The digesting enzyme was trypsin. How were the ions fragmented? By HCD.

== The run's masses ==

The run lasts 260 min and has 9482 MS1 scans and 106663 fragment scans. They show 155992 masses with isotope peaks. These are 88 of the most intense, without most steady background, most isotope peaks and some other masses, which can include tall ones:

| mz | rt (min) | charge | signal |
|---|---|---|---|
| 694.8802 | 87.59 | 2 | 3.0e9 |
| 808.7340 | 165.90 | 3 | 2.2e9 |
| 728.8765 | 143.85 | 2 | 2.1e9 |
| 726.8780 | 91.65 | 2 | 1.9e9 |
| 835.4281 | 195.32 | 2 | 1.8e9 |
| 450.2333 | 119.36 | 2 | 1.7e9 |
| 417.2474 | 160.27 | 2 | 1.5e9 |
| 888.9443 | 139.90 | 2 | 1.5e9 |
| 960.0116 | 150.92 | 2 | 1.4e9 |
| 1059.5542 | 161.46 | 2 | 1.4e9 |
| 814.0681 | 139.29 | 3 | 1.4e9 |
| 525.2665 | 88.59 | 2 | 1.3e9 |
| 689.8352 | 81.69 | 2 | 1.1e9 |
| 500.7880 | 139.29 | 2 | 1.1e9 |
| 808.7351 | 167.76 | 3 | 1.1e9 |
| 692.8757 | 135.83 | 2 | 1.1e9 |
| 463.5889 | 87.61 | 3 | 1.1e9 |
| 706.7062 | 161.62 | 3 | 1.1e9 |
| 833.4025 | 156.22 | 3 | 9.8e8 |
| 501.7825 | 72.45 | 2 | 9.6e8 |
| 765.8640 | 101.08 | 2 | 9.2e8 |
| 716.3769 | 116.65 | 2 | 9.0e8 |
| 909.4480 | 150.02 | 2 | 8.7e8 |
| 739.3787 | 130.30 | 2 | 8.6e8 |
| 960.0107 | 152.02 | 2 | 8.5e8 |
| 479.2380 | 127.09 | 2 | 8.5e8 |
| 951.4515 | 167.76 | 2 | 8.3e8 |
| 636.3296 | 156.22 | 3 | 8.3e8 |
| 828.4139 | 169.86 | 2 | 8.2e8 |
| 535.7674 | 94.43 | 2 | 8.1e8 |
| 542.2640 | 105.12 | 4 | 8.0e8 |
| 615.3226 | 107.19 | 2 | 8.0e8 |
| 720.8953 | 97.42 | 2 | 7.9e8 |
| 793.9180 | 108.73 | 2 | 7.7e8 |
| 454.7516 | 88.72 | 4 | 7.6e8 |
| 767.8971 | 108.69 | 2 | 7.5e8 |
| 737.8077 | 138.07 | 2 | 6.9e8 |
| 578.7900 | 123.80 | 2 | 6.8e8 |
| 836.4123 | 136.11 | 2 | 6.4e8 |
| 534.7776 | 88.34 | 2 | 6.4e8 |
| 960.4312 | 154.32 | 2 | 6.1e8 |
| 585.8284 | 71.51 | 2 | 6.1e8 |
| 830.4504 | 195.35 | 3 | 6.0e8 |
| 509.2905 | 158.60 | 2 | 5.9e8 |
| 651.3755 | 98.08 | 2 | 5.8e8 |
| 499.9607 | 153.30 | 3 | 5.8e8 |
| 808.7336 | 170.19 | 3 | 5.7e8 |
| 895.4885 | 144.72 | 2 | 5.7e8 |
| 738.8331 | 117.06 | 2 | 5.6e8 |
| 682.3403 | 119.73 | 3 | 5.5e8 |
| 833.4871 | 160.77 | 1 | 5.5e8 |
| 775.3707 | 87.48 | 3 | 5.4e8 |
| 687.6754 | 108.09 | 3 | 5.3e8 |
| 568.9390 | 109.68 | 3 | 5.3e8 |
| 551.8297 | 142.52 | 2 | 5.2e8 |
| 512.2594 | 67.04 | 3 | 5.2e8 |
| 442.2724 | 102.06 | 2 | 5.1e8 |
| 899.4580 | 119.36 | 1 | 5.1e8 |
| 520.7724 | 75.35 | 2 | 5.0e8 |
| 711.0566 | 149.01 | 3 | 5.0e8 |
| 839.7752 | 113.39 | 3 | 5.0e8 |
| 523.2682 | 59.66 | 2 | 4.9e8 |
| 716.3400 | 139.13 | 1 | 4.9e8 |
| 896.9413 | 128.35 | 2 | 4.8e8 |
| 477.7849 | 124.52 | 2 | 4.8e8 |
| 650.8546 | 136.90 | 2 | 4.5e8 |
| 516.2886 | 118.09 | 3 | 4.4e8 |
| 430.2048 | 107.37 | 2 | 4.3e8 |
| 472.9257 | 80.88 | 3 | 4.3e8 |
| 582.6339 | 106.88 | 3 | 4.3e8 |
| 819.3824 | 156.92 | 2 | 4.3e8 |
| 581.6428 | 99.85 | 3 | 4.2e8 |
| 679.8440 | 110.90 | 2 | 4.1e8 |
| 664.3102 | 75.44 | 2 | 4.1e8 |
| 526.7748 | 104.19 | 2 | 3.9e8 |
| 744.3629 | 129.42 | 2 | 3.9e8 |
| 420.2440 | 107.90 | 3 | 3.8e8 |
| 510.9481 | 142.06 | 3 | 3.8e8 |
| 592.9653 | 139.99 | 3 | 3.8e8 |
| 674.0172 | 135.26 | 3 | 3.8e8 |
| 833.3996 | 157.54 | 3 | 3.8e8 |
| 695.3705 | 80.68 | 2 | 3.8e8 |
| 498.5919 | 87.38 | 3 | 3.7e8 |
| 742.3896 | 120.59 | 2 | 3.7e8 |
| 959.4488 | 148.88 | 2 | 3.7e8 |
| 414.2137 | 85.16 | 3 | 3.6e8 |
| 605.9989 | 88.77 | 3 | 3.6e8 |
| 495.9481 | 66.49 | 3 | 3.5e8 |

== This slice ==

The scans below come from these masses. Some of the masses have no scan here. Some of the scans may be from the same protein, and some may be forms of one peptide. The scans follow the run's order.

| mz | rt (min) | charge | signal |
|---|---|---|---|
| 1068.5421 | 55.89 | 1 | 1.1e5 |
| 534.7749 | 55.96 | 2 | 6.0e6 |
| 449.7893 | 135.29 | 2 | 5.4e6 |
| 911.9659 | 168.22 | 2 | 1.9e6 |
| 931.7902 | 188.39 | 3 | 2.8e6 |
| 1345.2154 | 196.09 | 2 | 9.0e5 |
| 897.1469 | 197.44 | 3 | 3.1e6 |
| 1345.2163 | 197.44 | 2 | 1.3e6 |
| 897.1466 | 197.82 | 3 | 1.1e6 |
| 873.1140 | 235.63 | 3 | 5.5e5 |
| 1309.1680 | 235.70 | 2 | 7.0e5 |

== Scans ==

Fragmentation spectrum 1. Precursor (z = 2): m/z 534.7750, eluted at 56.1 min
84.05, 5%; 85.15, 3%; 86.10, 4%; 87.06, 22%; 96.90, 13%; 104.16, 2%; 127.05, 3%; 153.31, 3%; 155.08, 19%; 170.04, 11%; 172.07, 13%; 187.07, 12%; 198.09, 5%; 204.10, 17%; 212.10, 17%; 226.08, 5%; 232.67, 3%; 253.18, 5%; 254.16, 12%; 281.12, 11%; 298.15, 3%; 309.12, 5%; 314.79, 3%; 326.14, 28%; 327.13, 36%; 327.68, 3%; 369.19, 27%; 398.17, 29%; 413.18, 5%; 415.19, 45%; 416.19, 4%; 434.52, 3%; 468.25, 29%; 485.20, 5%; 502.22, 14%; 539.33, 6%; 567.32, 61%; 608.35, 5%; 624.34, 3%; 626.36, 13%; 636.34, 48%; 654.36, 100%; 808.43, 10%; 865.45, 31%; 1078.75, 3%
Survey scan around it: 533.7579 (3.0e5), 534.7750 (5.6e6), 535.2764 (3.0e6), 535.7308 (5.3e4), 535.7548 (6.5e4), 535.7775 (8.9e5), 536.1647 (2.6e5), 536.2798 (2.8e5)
Peak annotations: 204.10 (y2) | 415.19 (y5) | 502.22 (y6) | 254.16 (b2) | 369.19 (b3) | 468.25 (b4) | 567.32 (b5) | 654.36 (b6) | 327.68 (b6^2) | 808.43 (b8) | 865.45 (b9) | 187.07 (y2-NH3) | 398.17 (y5-NH3) | 485.20 (y6-NH3) | 636.34 (b6-H2O) | 539.33 (a5) | 626.36 (a6) | 155.08 (internal-PG) | 172.07 (internal-GN) | 212.10 (internal-PGG) | 326.14 (internal-PGGN) | 87.06 (immonium N)
Match: RPDVVSPGGNA
ID confidence: confident, 99%
Other contenders: none close

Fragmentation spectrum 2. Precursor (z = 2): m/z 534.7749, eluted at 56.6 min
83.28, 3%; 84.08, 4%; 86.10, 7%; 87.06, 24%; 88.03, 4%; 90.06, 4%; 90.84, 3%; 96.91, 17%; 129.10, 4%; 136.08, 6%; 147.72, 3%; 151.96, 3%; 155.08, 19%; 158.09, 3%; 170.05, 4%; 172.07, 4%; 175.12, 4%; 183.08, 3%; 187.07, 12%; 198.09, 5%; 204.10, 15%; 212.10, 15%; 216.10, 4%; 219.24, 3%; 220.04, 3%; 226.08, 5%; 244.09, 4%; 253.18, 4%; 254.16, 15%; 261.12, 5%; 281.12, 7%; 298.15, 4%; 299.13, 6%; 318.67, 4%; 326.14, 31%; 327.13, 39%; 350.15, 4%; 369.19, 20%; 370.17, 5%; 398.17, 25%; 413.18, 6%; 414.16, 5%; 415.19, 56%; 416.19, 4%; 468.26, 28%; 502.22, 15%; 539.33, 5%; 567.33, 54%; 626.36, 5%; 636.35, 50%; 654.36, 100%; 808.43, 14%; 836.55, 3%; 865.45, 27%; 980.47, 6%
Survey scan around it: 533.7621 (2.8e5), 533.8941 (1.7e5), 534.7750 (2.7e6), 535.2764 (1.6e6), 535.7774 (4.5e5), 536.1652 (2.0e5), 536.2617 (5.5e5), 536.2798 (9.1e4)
Same precursor as scan 1. The peaks in common include that scan's b4, b5, b6, b8, b9, y2, y5 and y6.
Peak annotations: 90.06 (y1) | 204.10 (y2) | 261.12 (y3) | 415.19 (y5) | 502.22 (y6) | 254.16 (b2) | 369.19 (b3) | 468.26 (b4) | 567.33 (b5) | 654.36 (b6) | 808.43 (b8) | 865.45 (b9) | 187.07 (y2-NH3) | 244.09 (y3-NH3) | 398.17 (y5-NH3) | 636.35 (b6-H2O) | 318.67 (b6-H2O^2) | 626.36 (a6) | 155.08 (internal-PG) | 172.07 (internal-GN) | 212.10 (internal-PGG) | 299.13 (internal-SPGG) | 326.14 (internal-PGGN) | 87.06 (immonium N)
Match: RPDVVSPGGNA
ID confidence: confident, 99%
Other contenders: none close

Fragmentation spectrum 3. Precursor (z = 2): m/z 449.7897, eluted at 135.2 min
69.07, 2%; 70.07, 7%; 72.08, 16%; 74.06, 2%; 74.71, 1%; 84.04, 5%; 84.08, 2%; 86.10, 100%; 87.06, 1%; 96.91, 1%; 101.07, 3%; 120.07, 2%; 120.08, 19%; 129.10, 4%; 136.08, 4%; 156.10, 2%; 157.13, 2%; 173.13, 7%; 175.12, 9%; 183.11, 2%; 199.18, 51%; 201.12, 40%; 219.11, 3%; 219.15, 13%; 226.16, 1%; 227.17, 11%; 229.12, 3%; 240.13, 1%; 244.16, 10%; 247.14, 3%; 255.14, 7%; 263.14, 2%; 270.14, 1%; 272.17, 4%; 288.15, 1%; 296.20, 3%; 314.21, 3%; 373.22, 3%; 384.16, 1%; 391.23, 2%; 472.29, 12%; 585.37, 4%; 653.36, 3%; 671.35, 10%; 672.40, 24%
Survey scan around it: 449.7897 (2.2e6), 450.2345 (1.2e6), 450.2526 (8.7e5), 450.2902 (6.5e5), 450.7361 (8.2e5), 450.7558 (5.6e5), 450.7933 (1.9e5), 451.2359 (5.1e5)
Peak annotations: 175.12 (y1) | 272.17 (y2) | 472.29 (y4) | 585.37 (y5) | 672.40 (y6) | 227.17 (b2) | 314.21 (b3) | 255.14 (y2-NH3) | 296.20 (b3-H2O) | 199.18 (a2) | 173.13 (internal-IS-CO) | 183.11 (internal-IS-H2O) | 201.12 (internal-IS) | 270.14 (internal-SIS-H2O) | 288.15 (internal-SIS) | 70.07 (immonium P) | 86.10 (immonium L/I)
Match: LISISLPR
ID confidence: leaning, 80%
Other contenders: LISLSLPR (doubtful, 15%)
Mass alone cannot separate the I and L versions.

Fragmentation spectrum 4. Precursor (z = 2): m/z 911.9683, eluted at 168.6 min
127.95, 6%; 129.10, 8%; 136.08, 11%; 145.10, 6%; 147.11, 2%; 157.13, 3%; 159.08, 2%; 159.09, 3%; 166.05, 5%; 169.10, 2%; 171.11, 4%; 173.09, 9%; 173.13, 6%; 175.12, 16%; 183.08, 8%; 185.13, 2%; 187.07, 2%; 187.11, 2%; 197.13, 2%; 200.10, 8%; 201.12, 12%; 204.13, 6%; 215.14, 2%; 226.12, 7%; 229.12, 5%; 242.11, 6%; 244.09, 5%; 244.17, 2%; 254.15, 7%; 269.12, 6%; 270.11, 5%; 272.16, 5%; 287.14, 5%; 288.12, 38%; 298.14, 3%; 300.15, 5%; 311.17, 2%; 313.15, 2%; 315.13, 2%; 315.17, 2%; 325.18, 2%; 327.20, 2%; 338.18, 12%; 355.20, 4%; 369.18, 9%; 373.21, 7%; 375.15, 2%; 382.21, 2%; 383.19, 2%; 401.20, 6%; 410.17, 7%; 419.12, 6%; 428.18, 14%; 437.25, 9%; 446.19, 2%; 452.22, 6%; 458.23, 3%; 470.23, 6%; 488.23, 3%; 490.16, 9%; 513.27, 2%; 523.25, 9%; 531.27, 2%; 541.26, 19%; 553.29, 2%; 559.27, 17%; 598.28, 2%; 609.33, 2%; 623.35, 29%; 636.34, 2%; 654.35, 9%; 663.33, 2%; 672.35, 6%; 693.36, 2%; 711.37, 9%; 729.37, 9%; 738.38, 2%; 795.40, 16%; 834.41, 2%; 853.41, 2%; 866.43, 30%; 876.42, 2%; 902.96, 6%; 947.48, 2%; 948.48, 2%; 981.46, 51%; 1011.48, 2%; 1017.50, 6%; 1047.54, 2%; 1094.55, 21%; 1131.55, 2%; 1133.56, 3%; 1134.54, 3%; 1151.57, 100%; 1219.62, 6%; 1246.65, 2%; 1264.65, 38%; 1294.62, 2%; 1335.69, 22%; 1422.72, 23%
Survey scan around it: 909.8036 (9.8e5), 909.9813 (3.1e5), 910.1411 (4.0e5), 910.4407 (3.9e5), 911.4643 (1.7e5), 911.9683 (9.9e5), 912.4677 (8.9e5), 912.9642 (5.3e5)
Peak annotations: 175.12 (y1) | 981.46 (y8) | 1094.55 (y9) | 1335.69 (y11) | 1422.72 (y12) | 159.08 (b2) | 288.12 (b3) | 401.20 (b4) | 488.23 (b5) | 729.37 (b7) | 270.11 (b3-H2O) | 383.19 (b4-H2O) | 470.23 (b5-H2O) | 598.28 (b6-H2O) | 711.37 (b7-H2O) | 902.96 (precursor-H2O^2) | 136.08 (immonium Y)
Match: ASEISQILREGYDVSR
ID confidence: tentative, 50%
Other contenders: none close

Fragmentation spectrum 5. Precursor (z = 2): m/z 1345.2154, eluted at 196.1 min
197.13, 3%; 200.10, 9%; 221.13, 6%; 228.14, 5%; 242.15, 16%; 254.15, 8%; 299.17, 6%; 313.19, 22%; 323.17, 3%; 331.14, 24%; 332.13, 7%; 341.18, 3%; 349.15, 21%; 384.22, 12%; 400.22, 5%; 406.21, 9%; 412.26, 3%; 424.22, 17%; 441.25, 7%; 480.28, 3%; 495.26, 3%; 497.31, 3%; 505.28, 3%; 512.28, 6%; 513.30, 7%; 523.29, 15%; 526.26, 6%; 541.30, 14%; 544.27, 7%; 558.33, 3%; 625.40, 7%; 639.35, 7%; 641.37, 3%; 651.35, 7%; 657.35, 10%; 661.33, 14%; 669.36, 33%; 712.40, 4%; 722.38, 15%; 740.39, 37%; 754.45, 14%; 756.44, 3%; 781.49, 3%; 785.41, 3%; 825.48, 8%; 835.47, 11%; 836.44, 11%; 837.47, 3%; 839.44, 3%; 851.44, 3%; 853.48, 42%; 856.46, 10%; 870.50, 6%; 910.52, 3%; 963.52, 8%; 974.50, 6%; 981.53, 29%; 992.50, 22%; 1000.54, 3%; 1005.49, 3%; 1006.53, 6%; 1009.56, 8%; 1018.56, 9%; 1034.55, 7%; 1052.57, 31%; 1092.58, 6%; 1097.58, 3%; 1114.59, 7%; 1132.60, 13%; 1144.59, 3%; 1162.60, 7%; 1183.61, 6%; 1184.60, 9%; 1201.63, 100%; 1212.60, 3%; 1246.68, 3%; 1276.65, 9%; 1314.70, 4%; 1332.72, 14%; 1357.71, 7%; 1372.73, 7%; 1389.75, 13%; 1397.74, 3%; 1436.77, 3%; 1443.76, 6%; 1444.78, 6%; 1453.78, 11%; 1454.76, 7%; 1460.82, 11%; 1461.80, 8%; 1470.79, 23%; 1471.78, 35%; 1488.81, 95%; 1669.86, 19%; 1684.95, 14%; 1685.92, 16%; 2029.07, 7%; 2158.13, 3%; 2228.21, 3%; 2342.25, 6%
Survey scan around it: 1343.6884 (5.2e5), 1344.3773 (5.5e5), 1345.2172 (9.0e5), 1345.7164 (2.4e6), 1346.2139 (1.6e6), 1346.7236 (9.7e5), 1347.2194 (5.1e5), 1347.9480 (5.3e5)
Peak annotations: 349.15 (y3) | 661.33 (y6) | 1005.49 (y10) | 1201.63 (y12) | 1357.71 (y14) | 1470.79 (y15) | 384.22 (b4) | 497.31 (b5) | 625.40 (b6) | 754.45 (b7) | 1018.56 (b9) | 1132.60 (b10) | 1332.72 (b12) | 1389.75 (b13) | 1488.81 (b14) | 1684.95 (b16) | 2029.07 (b20) | 2228.21 (b22) | 1114.59 (b22^2) | 331.14 (y3-H2O) | 332.13 (y3-NH3) | 1183.61 (y12-H2O) | 1184.60 (y12-NH3) | 1453.78 (y15-NH3) | 1144.59 (y22-H2O^2) | 480.28 (b5-NH3) | 837.47 (b8-H2O) | 1000.54 (b9-H2O) | 1314.70 (b12-H2O) | 1372.73 (b13-NH3) | 1471.78 (b14-NH3) | 1006.53 (b20-NH3^2) | 197.13 (internal-VP) | 200.10 (internal-QA) | 228.14 (internal-LN) | 242.15 (internal-IQ) | 254.15 (internal-GVP) | 299.17 (internal-VQA) | 313.19 (internal-QAI) | 341.18 (internal-PVGS) | 400.22 (internal-TVQA) | 412.26 (internal-VQAI) | 441.25 (internal-QAIQ) | 541.30 (internal-PVGSTV)
Match: VLNGLKETYNSLGVPVGSTVQAIQAM
ID confidence: confident, 99%
Other contenders: none close

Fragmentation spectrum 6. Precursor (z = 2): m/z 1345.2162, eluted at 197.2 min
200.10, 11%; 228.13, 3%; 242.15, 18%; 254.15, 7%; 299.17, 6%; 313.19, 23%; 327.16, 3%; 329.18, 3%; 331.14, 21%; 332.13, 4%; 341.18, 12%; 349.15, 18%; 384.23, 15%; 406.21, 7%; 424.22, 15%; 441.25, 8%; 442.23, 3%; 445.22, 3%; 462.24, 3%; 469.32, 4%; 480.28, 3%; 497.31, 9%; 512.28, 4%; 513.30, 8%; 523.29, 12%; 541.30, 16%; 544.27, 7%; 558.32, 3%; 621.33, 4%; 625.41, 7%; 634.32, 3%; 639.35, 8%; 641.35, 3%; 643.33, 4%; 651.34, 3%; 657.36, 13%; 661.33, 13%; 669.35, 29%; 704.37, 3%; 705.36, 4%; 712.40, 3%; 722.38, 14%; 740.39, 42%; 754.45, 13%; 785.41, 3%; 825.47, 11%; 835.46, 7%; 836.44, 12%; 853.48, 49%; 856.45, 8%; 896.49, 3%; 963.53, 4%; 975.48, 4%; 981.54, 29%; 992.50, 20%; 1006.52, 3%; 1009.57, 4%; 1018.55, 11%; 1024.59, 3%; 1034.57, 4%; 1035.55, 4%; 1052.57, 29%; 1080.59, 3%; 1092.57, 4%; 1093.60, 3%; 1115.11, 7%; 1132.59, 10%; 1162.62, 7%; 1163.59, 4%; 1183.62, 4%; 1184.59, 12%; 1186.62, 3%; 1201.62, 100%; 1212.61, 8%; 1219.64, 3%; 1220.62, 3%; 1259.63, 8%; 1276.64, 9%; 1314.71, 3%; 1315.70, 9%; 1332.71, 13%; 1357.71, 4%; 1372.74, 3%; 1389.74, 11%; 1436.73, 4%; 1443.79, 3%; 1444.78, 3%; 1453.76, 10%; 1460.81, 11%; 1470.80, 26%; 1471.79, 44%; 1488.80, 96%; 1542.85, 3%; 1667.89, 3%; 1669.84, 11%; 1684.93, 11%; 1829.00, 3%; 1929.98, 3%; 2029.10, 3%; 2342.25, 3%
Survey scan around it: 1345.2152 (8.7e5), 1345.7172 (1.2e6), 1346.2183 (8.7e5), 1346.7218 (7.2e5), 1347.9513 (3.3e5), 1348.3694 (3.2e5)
The same precursor as scan 5. The peaks in common include scan 5's b14, b16, b20, y3, y6, y12, y14 and y15.
Peak annotations: 349.15 (y3) | 462.24 (y4) | 661.33 (y6) | 1201.62 (y12) | 1357.71 (y14) | 1470.80 (y15) | 384.23 (b4) | 497.31 (b5) | 625.41 (b6) | 754.45 (b7) | 1018.55 (b9) | 1132.59 (b10) | 1219.64 (b11) | 1332.71 (b12) | 1389.74 (b13) | 1488.80 (b14) | 1684.93 (b16) | 1829.00 (b18) | 2029.10 (b20) | 331.14 (y3-H2O) | 332.13 (y3-NH3) | 445.22 (y4-NH3) | 1183.62 (y12-H2O) | 1184.59 (y12-NH3) | 1453.76 (y15-NH3) | 480.28 (b5-NH3) | 1314.71 (b12-H2O) | 1315.70 (b12-NH3) | 1471.79 (b14-NH3) | 1667.89 (b16-NH3) | 1162.62 (b23-NH3^2) | 469.32 (a5) | 1460.81 (a14) | 200.10 (internal-QA) | 228.13 (internal-LN) | 242.15 (internal-IQ) | 254.15 (internal-GVP) | 299.17 (internal-VQA) | 313.19 (internal-QAI) | 329.18 (internal-TVQ) | 341.18 (internal-PVGS) | 441.25 (internal-QAIQ) | 442.23 (internal-PVGST) | 541.30 (internal-PVGSTV)
Match: VLNGLKETYNSLGVPVGSTVQAIQAM
ID confidence: confident, 99%
Other contenders: none close

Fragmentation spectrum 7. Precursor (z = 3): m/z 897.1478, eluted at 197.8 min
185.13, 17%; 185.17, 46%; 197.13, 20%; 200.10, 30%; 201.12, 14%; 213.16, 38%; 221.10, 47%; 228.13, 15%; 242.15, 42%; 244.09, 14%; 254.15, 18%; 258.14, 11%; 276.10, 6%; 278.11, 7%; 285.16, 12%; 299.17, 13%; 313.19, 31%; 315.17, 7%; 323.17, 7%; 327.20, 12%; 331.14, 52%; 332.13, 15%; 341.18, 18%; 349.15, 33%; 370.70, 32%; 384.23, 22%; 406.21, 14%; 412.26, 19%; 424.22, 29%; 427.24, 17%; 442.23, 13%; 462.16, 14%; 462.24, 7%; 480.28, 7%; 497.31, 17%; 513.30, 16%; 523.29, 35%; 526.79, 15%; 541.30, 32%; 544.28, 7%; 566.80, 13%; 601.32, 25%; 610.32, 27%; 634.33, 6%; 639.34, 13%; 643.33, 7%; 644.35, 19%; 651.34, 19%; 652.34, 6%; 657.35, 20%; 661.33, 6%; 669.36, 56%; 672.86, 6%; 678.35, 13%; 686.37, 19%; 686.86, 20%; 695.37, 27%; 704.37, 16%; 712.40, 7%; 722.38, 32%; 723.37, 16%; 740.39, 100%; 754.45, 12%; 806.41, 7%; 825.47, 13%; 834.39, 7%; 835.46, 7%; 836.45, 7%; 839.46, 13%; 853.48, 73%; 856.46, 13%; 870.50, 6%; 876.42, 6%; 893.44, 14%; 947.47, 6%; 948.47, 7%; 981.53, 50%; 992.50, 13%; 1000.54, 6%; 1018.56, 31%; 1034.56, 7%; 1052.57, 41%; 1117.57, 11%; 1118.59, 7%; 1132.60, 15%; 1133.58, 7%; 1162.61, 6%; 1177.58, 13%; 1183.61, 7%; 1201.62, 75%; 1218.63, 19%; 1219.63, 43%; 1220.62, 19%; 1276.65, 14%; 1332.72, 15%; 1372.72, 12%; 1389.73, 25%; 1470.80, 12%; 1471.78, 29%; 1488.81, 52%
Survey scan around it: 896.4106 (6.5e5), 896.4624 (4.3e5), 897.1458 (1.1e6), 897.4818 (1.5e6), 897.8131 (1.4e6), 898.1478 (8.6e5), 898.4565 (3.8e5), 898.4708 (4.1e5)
The same neutral mass as scan 6, in a different charge state. The peaks in common include scan 6's b12, b13, b14, y3, y4, y6, y12 and y15.
Peak annotations: 221.10 (y2) | 349.15 (y3) | 462.24 (y4) | 661.33 (y6) | 948.47 (y9) | 1201.62 (y12) | 1470.80 (y15) | 213.16 (b2) | 327.20 (b3) | 384.23 (b4) | 497.31 (b5) | 754.45 (b7) | 1018.56 (b9) | 1132.60 (b10) | 566.80 (b10^2) | 1219.63 (b11) | 610.32 (b11^2) | 1332.72 (b12) | 1389.73 (b13) | 695.37 (b13^2) | 1488.81 (b14) | 331.14 (y3-H2O) | 332.13 (y3-NH3) | 1183.61 (y12-H2O) | 480.28 (b5-NH3) | 1000.54 (b9-H2O) | 601.32 (b11-H2O^2) | 1372.72 (b13-NH3) | 686.37 (b13-H2O^2) | 686.86 (b13-NH3^2) | 1471.78 (b14-NH3) | 185.17 (a2) | 254.15 (internal-GVP) | 258.14 (internal-SLG) | 285.16 (internal-LNG) | 299.17 (internal-VQA) | 313.19 (internal-QAI) | 315.17 (internal-NSL) | 341.18 (internal-PVGS) | 412.26 (internal-VQAI) | 442.23 (internal-PVGST) | 541.30 (internal-PVGSTV)
Match: VLNGLKETYNSLGVPVGSTVQAIQAM
ID confidence: confident, 99%
Other contenders: none close

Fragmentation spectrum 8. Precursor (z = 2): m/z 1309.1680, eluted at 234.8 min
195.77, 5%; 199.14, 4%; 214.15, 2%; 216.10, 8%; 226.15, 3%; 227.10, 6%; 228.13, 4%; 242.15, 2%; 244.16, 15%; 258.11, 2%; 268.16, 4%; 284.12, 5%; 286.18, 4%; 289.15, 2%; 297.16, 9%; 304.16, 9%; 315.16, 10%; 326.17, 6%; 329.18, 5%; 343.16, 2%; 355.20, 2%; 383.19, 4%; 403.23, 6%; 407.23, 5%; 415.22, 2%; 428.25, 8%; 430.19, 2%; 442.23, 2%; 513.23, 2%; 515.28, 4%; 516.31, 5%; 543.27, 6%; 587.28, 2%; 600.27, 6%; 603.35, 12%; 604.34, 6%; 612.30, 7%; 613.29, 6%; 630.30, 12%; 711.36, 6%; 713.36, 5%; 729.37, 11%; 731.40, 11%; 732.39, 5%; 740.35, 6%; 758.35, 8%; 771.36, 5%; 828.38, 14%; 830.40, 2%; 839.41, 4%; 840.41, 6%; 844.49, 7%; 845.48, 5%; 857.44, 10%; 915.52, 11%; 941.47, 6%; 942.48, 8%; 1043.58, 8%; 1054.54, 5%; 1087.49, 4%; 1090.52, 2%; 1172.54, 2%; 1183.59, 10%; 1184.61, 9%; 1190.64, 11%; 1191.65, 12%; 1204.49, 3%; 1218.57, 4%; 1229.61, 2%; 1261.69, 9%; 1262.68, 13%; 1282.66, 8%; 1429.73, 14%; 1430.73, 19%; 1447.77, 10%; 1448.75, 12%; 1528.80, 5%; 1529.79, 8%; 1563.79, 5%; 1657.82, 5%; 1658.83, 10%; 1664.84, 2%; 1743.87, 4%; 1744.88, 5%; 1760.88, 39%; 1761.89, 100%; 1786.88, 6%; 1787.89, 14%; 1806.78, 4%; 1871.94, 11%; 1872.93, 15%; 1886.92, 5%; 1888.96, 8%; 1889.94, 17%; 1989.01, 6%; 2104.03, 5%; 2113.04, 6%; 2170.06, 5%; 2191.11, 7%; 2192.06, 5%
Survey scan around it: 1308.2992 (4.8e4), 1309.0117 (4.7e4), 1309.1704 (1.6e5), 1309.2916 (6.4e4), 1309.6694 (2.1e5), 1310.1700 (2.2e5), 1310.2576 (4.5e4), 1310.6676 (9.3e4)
Peak annotations: 304.16 (y2) | 403.23 (y3) | 516.31 (y4) | 603.35 (y5) | 731.40 (y6) | 844.49 (y7) | 915.52 (y8) | 1043.58 (y9) | 1190.64 (y10) | 1261.69 (y11) | 1447.77 (y12) | 1760.88 (y15) | 1888.96 (y16) | 315.16 (b3) | 428.25 (b4) | 515.28 (b5) | 630.30 (b6) | 729.37 (b7) | 857.44 (b8) | 1886.92 (b17) | 1429.73 (y12-H2O) | 1430.73 (y12-NH3) | 1743.87 (y15-NH3) | 1871.94 (y16-NH3) | 297.16 (b3-H2O) | 612.30 (b6-H2O) | 613.29 (b6-NH3) | 711.36 (b7-H2O) | 839.41 (b8-H2O) | 840.41 (b8-NH3) | 329.18 (internal-SQL) | 343.16 (internal-DVQ) | 415.22 (internal-LSDV) | 430.19 (internal-SDVQ) | 1191.65 (y10 iso1) | 1262.68 (y11 iso1) | 1744.88 (y15-NH3 iso1) | 1872.93 (y16-NH3 iso1)
Match: VSQLSDVQPTDWAFQALQSLVER
ID confidence: confident, 99%
Other contenders: none close

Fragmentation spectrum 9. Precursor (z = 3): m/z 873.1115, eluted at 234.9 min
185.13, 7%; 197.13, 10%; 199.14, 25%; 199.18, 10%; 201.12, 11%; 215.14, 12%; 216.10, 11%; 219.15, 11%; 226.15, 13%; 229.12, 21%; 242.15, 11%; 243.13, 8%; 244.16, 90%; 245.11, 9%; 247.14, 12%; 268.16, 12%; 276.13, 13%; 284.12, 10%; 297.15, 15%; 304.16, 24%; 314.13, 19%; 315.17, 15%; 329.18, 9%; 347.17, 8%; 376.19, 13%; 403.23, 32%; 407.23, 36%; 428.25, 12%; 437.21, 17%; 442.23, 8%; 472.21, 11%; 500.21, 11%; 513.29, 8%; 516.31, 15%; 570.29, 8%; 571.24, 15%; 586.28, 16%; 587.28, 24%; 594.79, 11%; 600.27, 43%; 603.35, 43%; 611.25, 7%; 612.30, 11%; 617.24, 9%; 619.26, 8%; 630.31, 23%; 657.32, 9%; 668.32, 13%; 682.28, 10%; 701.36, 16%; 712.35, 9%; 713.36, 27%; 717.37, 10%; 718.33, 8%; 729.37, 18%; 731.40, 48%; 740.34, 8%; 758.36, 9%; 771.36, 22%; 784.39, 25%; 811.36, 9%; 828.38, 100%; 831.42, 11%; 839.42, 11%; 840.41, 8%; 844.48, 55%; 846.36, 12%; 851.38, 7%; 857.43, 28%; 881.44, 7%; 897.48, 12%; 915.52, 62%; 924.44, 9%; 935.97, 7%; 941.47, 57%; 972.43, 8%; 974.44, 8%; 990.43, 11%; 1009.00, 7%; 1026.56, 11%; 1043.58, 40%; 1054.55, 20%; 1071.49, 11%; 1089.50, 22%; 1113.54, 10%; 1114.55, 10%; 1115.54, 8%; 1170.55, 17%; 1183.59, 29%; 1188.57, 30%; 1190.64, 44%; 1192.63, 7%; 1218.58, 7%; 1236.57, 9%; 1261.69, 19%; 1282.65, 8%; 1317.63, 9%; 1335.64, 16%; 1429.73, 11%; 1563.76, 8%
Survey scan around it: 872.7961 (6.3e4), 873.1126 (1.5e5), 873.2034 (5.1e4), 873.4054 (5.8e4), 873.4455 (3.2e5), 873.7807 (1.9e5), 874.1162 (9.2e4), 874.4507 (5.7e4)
The same neutral mass as scan 8, in a different charge state and at about the same time. Shared peaks include scan 8's y4, y5, y6, y7, y8, y9, y10 and y11.
Peak annotations: 304.16 (y2) | 403.23 (y3) | 516.31 (y4) | 603.35 (y5) | 731.40 (y6) | 844.48 (y7) | 915.52 (y8) | 1043.58 (y9) | 1190.64 (y10) | 1261.69 (y11) | 315.17 (b3) | 428.25 (b4) | 630.31 (b6) | 729.37 (b7) | 857.43 (b8) | 1170.55 (b11) | 1026.56 (y9-NH3) | 513.29 (y9-H2O^2) | 1429.73 (y12-H2O) | 935.97 (y16-H2O^2) | 297.15 (b3-H2O) | 612.30 (b6-H2O) | 712.35 (b7-NH3) | 839.42 (b8-H2O) | 840.41 (b8-NH3) | 314.13 (internal-PTD) | 329.18 (internal-SQL) | 347.17 (internal-AFQ) | 500.21 (internal-PTDW)
Match: VSQLSDVQPTDWAFQALQSLVER
ID confidence: confident, 99%
Other contenders: none close

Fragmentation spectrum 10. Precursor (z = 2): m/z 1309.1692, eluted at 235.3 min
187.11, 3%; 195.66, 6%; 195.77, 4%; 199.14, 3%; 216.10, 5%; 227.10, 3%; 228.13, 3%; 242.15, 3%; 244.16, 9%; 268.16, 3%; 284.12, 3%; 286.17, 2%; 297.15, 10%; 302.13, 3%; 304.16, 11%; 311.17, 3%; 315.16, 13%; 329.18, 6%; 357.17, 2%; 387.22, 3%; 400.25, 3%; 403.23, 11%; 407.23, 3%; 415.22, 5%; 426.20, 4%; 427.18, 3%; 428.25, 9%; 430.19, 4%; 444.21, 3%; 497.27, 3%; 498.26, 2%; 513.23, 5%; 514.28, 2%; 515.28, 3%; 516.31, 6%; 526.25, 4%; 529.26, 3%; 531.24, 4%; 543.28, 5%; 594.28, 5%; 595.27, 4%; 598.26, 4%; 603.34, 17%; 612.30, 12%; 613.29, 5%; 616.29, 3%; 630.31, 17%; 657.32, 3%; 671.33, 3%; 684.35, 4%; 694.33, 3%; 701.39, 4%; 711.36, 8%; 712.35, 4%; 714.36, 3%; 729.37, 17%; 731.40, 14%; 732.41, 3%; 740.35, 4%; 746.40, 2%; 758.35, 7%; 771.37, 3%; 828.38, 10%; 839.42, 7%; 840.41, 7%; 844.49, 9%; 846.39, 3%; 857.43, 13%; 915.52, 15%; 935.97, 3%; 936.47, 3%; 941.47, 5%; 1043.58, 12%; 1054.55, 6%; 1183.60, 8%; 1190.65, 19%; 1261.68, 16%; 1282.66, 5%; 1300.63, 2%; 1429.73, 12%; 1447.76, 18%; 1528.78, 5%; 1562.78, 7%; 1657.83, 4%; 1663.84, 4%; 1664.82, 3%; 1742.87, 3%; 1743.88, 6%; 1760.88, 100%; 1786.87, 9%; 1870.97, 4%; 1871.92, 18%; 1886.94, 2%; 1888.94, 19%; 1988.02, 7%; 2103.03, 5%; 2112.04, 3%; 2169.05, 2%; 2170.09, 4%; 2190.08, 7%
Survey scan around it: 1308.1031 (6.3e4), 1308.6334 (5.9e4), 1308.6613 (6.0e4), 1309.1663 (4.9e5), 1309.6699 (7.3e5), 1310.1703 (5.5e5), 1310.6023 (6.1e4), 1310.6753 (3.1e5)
Same precursor as scan 8. Recurring here: that scan's y7, y8, y9, y10, y11, y12, y15 and y16.
Peak annotations: 304.16 (y2) | 403.23 (y3) | 516.31 (y4) | 603.34 (y5) | 731.40 (y6) | 844.49 (y7) | 915.52 (y8) | 1043.58 (y9) | 1190.65 (y10) | 1261.68 (y11) | 1447.76 (y12) | 1562.78 (y13) | 1663.84 (y14) | 1760.88 (y15) | 1888.94 (y16) | 1988.02 (y17) | 2103.03 (y18) | 2190.08 (y19) | 187.11 (b2) | 315.16 (b3) | 428.25 (b4) | 515.28 (b5) | 630.31 (b6) | 729.37 (b7) | 857.43 (b8) | 1742.87 (y15-H2O) | 1871.92 (y16-NH3) | 935.97 (y16-H2O^2) | 297.15 (b3-H2O) | 497.27 (b5-H2O) | 498.26 (b5-NH3) | 612.30 (b6-H2O) | 613.29 (b6-NH3) | 711.36 (b7-H2O) | 839.42 (b8-H2O) | 840.41 (b8-NH3) | 936.47 (b9-H2O) | 400.25 (a4) | 216.10 (internal-SQ) | 228.13 (internal-VQ) | 242.15 (internal-QL) | 284.12 (internal-SDV-H2O) | 302.13 (internal-SDV) | 311.17 (internal-SQL-H2O) | 329.18 (internal-SQL) | 415.22 (internal-LSDV) | 430.19 (internal-SDVQ) | 444.21 (internal-QLSD) | 1743.88 (y15-H2O iso1)
Match: VSQLSDVQPTDWAFQALQSLVER
ID confidence: confident, 99%
Other contenders: none close

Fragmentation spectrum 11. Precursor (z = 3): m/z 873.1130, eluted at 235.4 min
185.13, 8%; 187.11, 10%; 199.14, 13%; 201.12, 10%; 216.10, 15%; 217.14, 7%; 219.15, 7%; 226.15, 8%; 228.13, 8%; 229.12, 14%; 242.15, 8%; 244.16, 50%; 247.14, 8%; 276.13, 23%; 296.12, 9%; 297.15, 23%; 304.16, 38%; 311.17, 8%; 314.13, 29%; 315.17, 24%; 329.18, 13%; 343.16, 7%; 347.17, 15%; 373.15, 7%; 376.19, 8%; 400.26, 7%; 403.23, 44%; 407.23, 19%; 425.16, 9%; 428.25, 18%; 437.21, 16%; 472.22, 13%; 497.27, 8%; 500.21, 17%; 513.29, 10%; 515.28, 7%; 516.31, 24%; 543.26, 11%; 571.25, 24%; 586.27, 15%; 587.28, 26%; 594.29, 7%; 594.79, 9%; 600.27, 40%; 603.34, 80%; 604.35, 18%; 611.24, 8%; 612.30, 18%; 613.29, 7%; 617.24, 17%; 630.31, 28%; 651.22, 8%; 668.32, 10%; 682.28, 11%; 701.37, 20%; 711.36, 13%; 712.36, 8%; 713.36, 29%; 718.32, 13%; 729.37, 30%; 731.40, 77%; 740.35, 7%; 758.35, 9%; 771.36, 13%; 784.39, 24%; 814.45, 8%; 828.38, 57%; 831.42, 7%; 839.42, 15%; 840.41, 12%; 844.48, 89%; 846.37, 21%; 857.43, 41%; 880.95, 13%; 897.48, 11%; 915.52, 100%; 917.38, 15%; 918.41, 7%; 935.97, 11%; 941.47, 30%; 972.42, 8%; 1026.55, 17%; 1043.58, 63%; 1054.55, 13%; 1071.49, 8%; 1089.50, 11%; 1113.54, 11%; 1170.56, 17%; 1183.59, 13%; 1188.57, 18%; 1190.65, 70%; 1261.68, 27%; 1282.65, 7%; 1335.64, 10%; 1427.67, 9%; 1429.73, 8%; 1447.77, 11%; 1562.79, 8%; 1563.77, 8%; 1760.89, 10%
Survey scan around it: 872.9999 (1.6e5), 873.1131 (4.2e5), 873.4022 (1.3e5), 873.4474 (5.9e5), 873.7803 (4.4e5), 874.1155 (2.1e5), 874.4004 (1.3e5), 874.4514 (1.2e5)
The same neutral mass as scan 8, in a different charge state. Shared peaks include scan 8's y6, y7, y8, y9, y10, y11, y12 and y15.
Peak annotations: 304.16 (y2) | 403.23 (y3) | 516.31 (y4) | 603.34 (y5) | 731.40 (y6) | 844.48 (y7) | 915.52 (y8) | 1043.58 (y9) | 1190.65 (y10) | 1261.68 (y11) | 1447.77 (y12) | 1562.79 (y13) | 1760.89 (y15) | 880.95 (y15^2) | 187.11 (b2) | 315.17 (b3) | 428.25 (b4) | 515.28 (b5) | 630.31 (b6) | 729.37 (b7) | 857.43 (b8) | 1170.56 (b11) | 1427.67 (b13) | 1026.55 (y9-NH3) | 513.29 (y9-H2O^2) | 935.97 (y16-H2O^2) | 297.15 (b3-H2O) | 497.27 (b5-H2O) | 612.30 (b6-H2O) | 711.36 (b7-H2O) | 839.42 (b8-H2O) | 840.41 (b8-NH3) | 400.26 (a4) | 185.13 (internal-AL) | 201.12 (internal-LS) | 216.10 (internal-SQ) | 228.13 (internal-VQ) | 229.12 (internal-VE) | 242.15 (internal-QL) | 276.13 (internal-FQ) | 296.12 (internal-PTD-H2O) | 311.17 (internal-SQL-H2O) | 314.13 (internal-PTD) | 329.18 (internal-SQL) | 343.16 (internal-DVQ) | 347.17 (internal-AFQ) | 373.15 (internal-DWA) | 500.21 (internal-PTDW) | 571.25 (internal-PTDWA) | 718.32 (internal-PTDWAF)
Match: VSQLSDVQPTDWAFQALQSLVER
ID confidence: confident, 99%
Other contenders: none close

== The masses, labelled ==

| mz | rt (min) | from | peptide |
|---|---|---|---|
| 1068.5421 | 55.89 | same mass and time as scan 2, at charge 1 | RPDVVSPGGNA |
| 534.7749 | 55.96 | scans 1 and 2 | RPDVVSPGGNA |
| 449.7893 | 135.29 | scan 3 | LISISLPR (I or L uncertain) |
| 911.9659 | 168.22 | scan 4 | ASEISQILREGYDVSR (only a guess) |
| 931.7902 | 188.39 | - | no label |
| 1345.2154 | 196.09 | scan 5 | VLNGLKETYNSLGVPVGSTVQAIQAM |
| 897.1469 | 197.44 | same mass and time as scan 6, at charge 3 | VLNGLKETYNSLGVPVGSTVQAIQAM |
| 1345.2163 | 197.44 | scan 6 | VLNGLKETYNSLGVPVGSTVQAIQAM |
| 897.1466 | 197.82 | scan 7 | VLNGLKETYNSLGVPVGSTVQAIQAM |
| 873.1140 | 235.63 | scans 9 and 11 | VSQLSDVQPTDWAFQALQSLVER |
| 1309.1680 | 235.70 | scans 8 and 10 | VSQLSDVQPTDWAFQALQSLVER |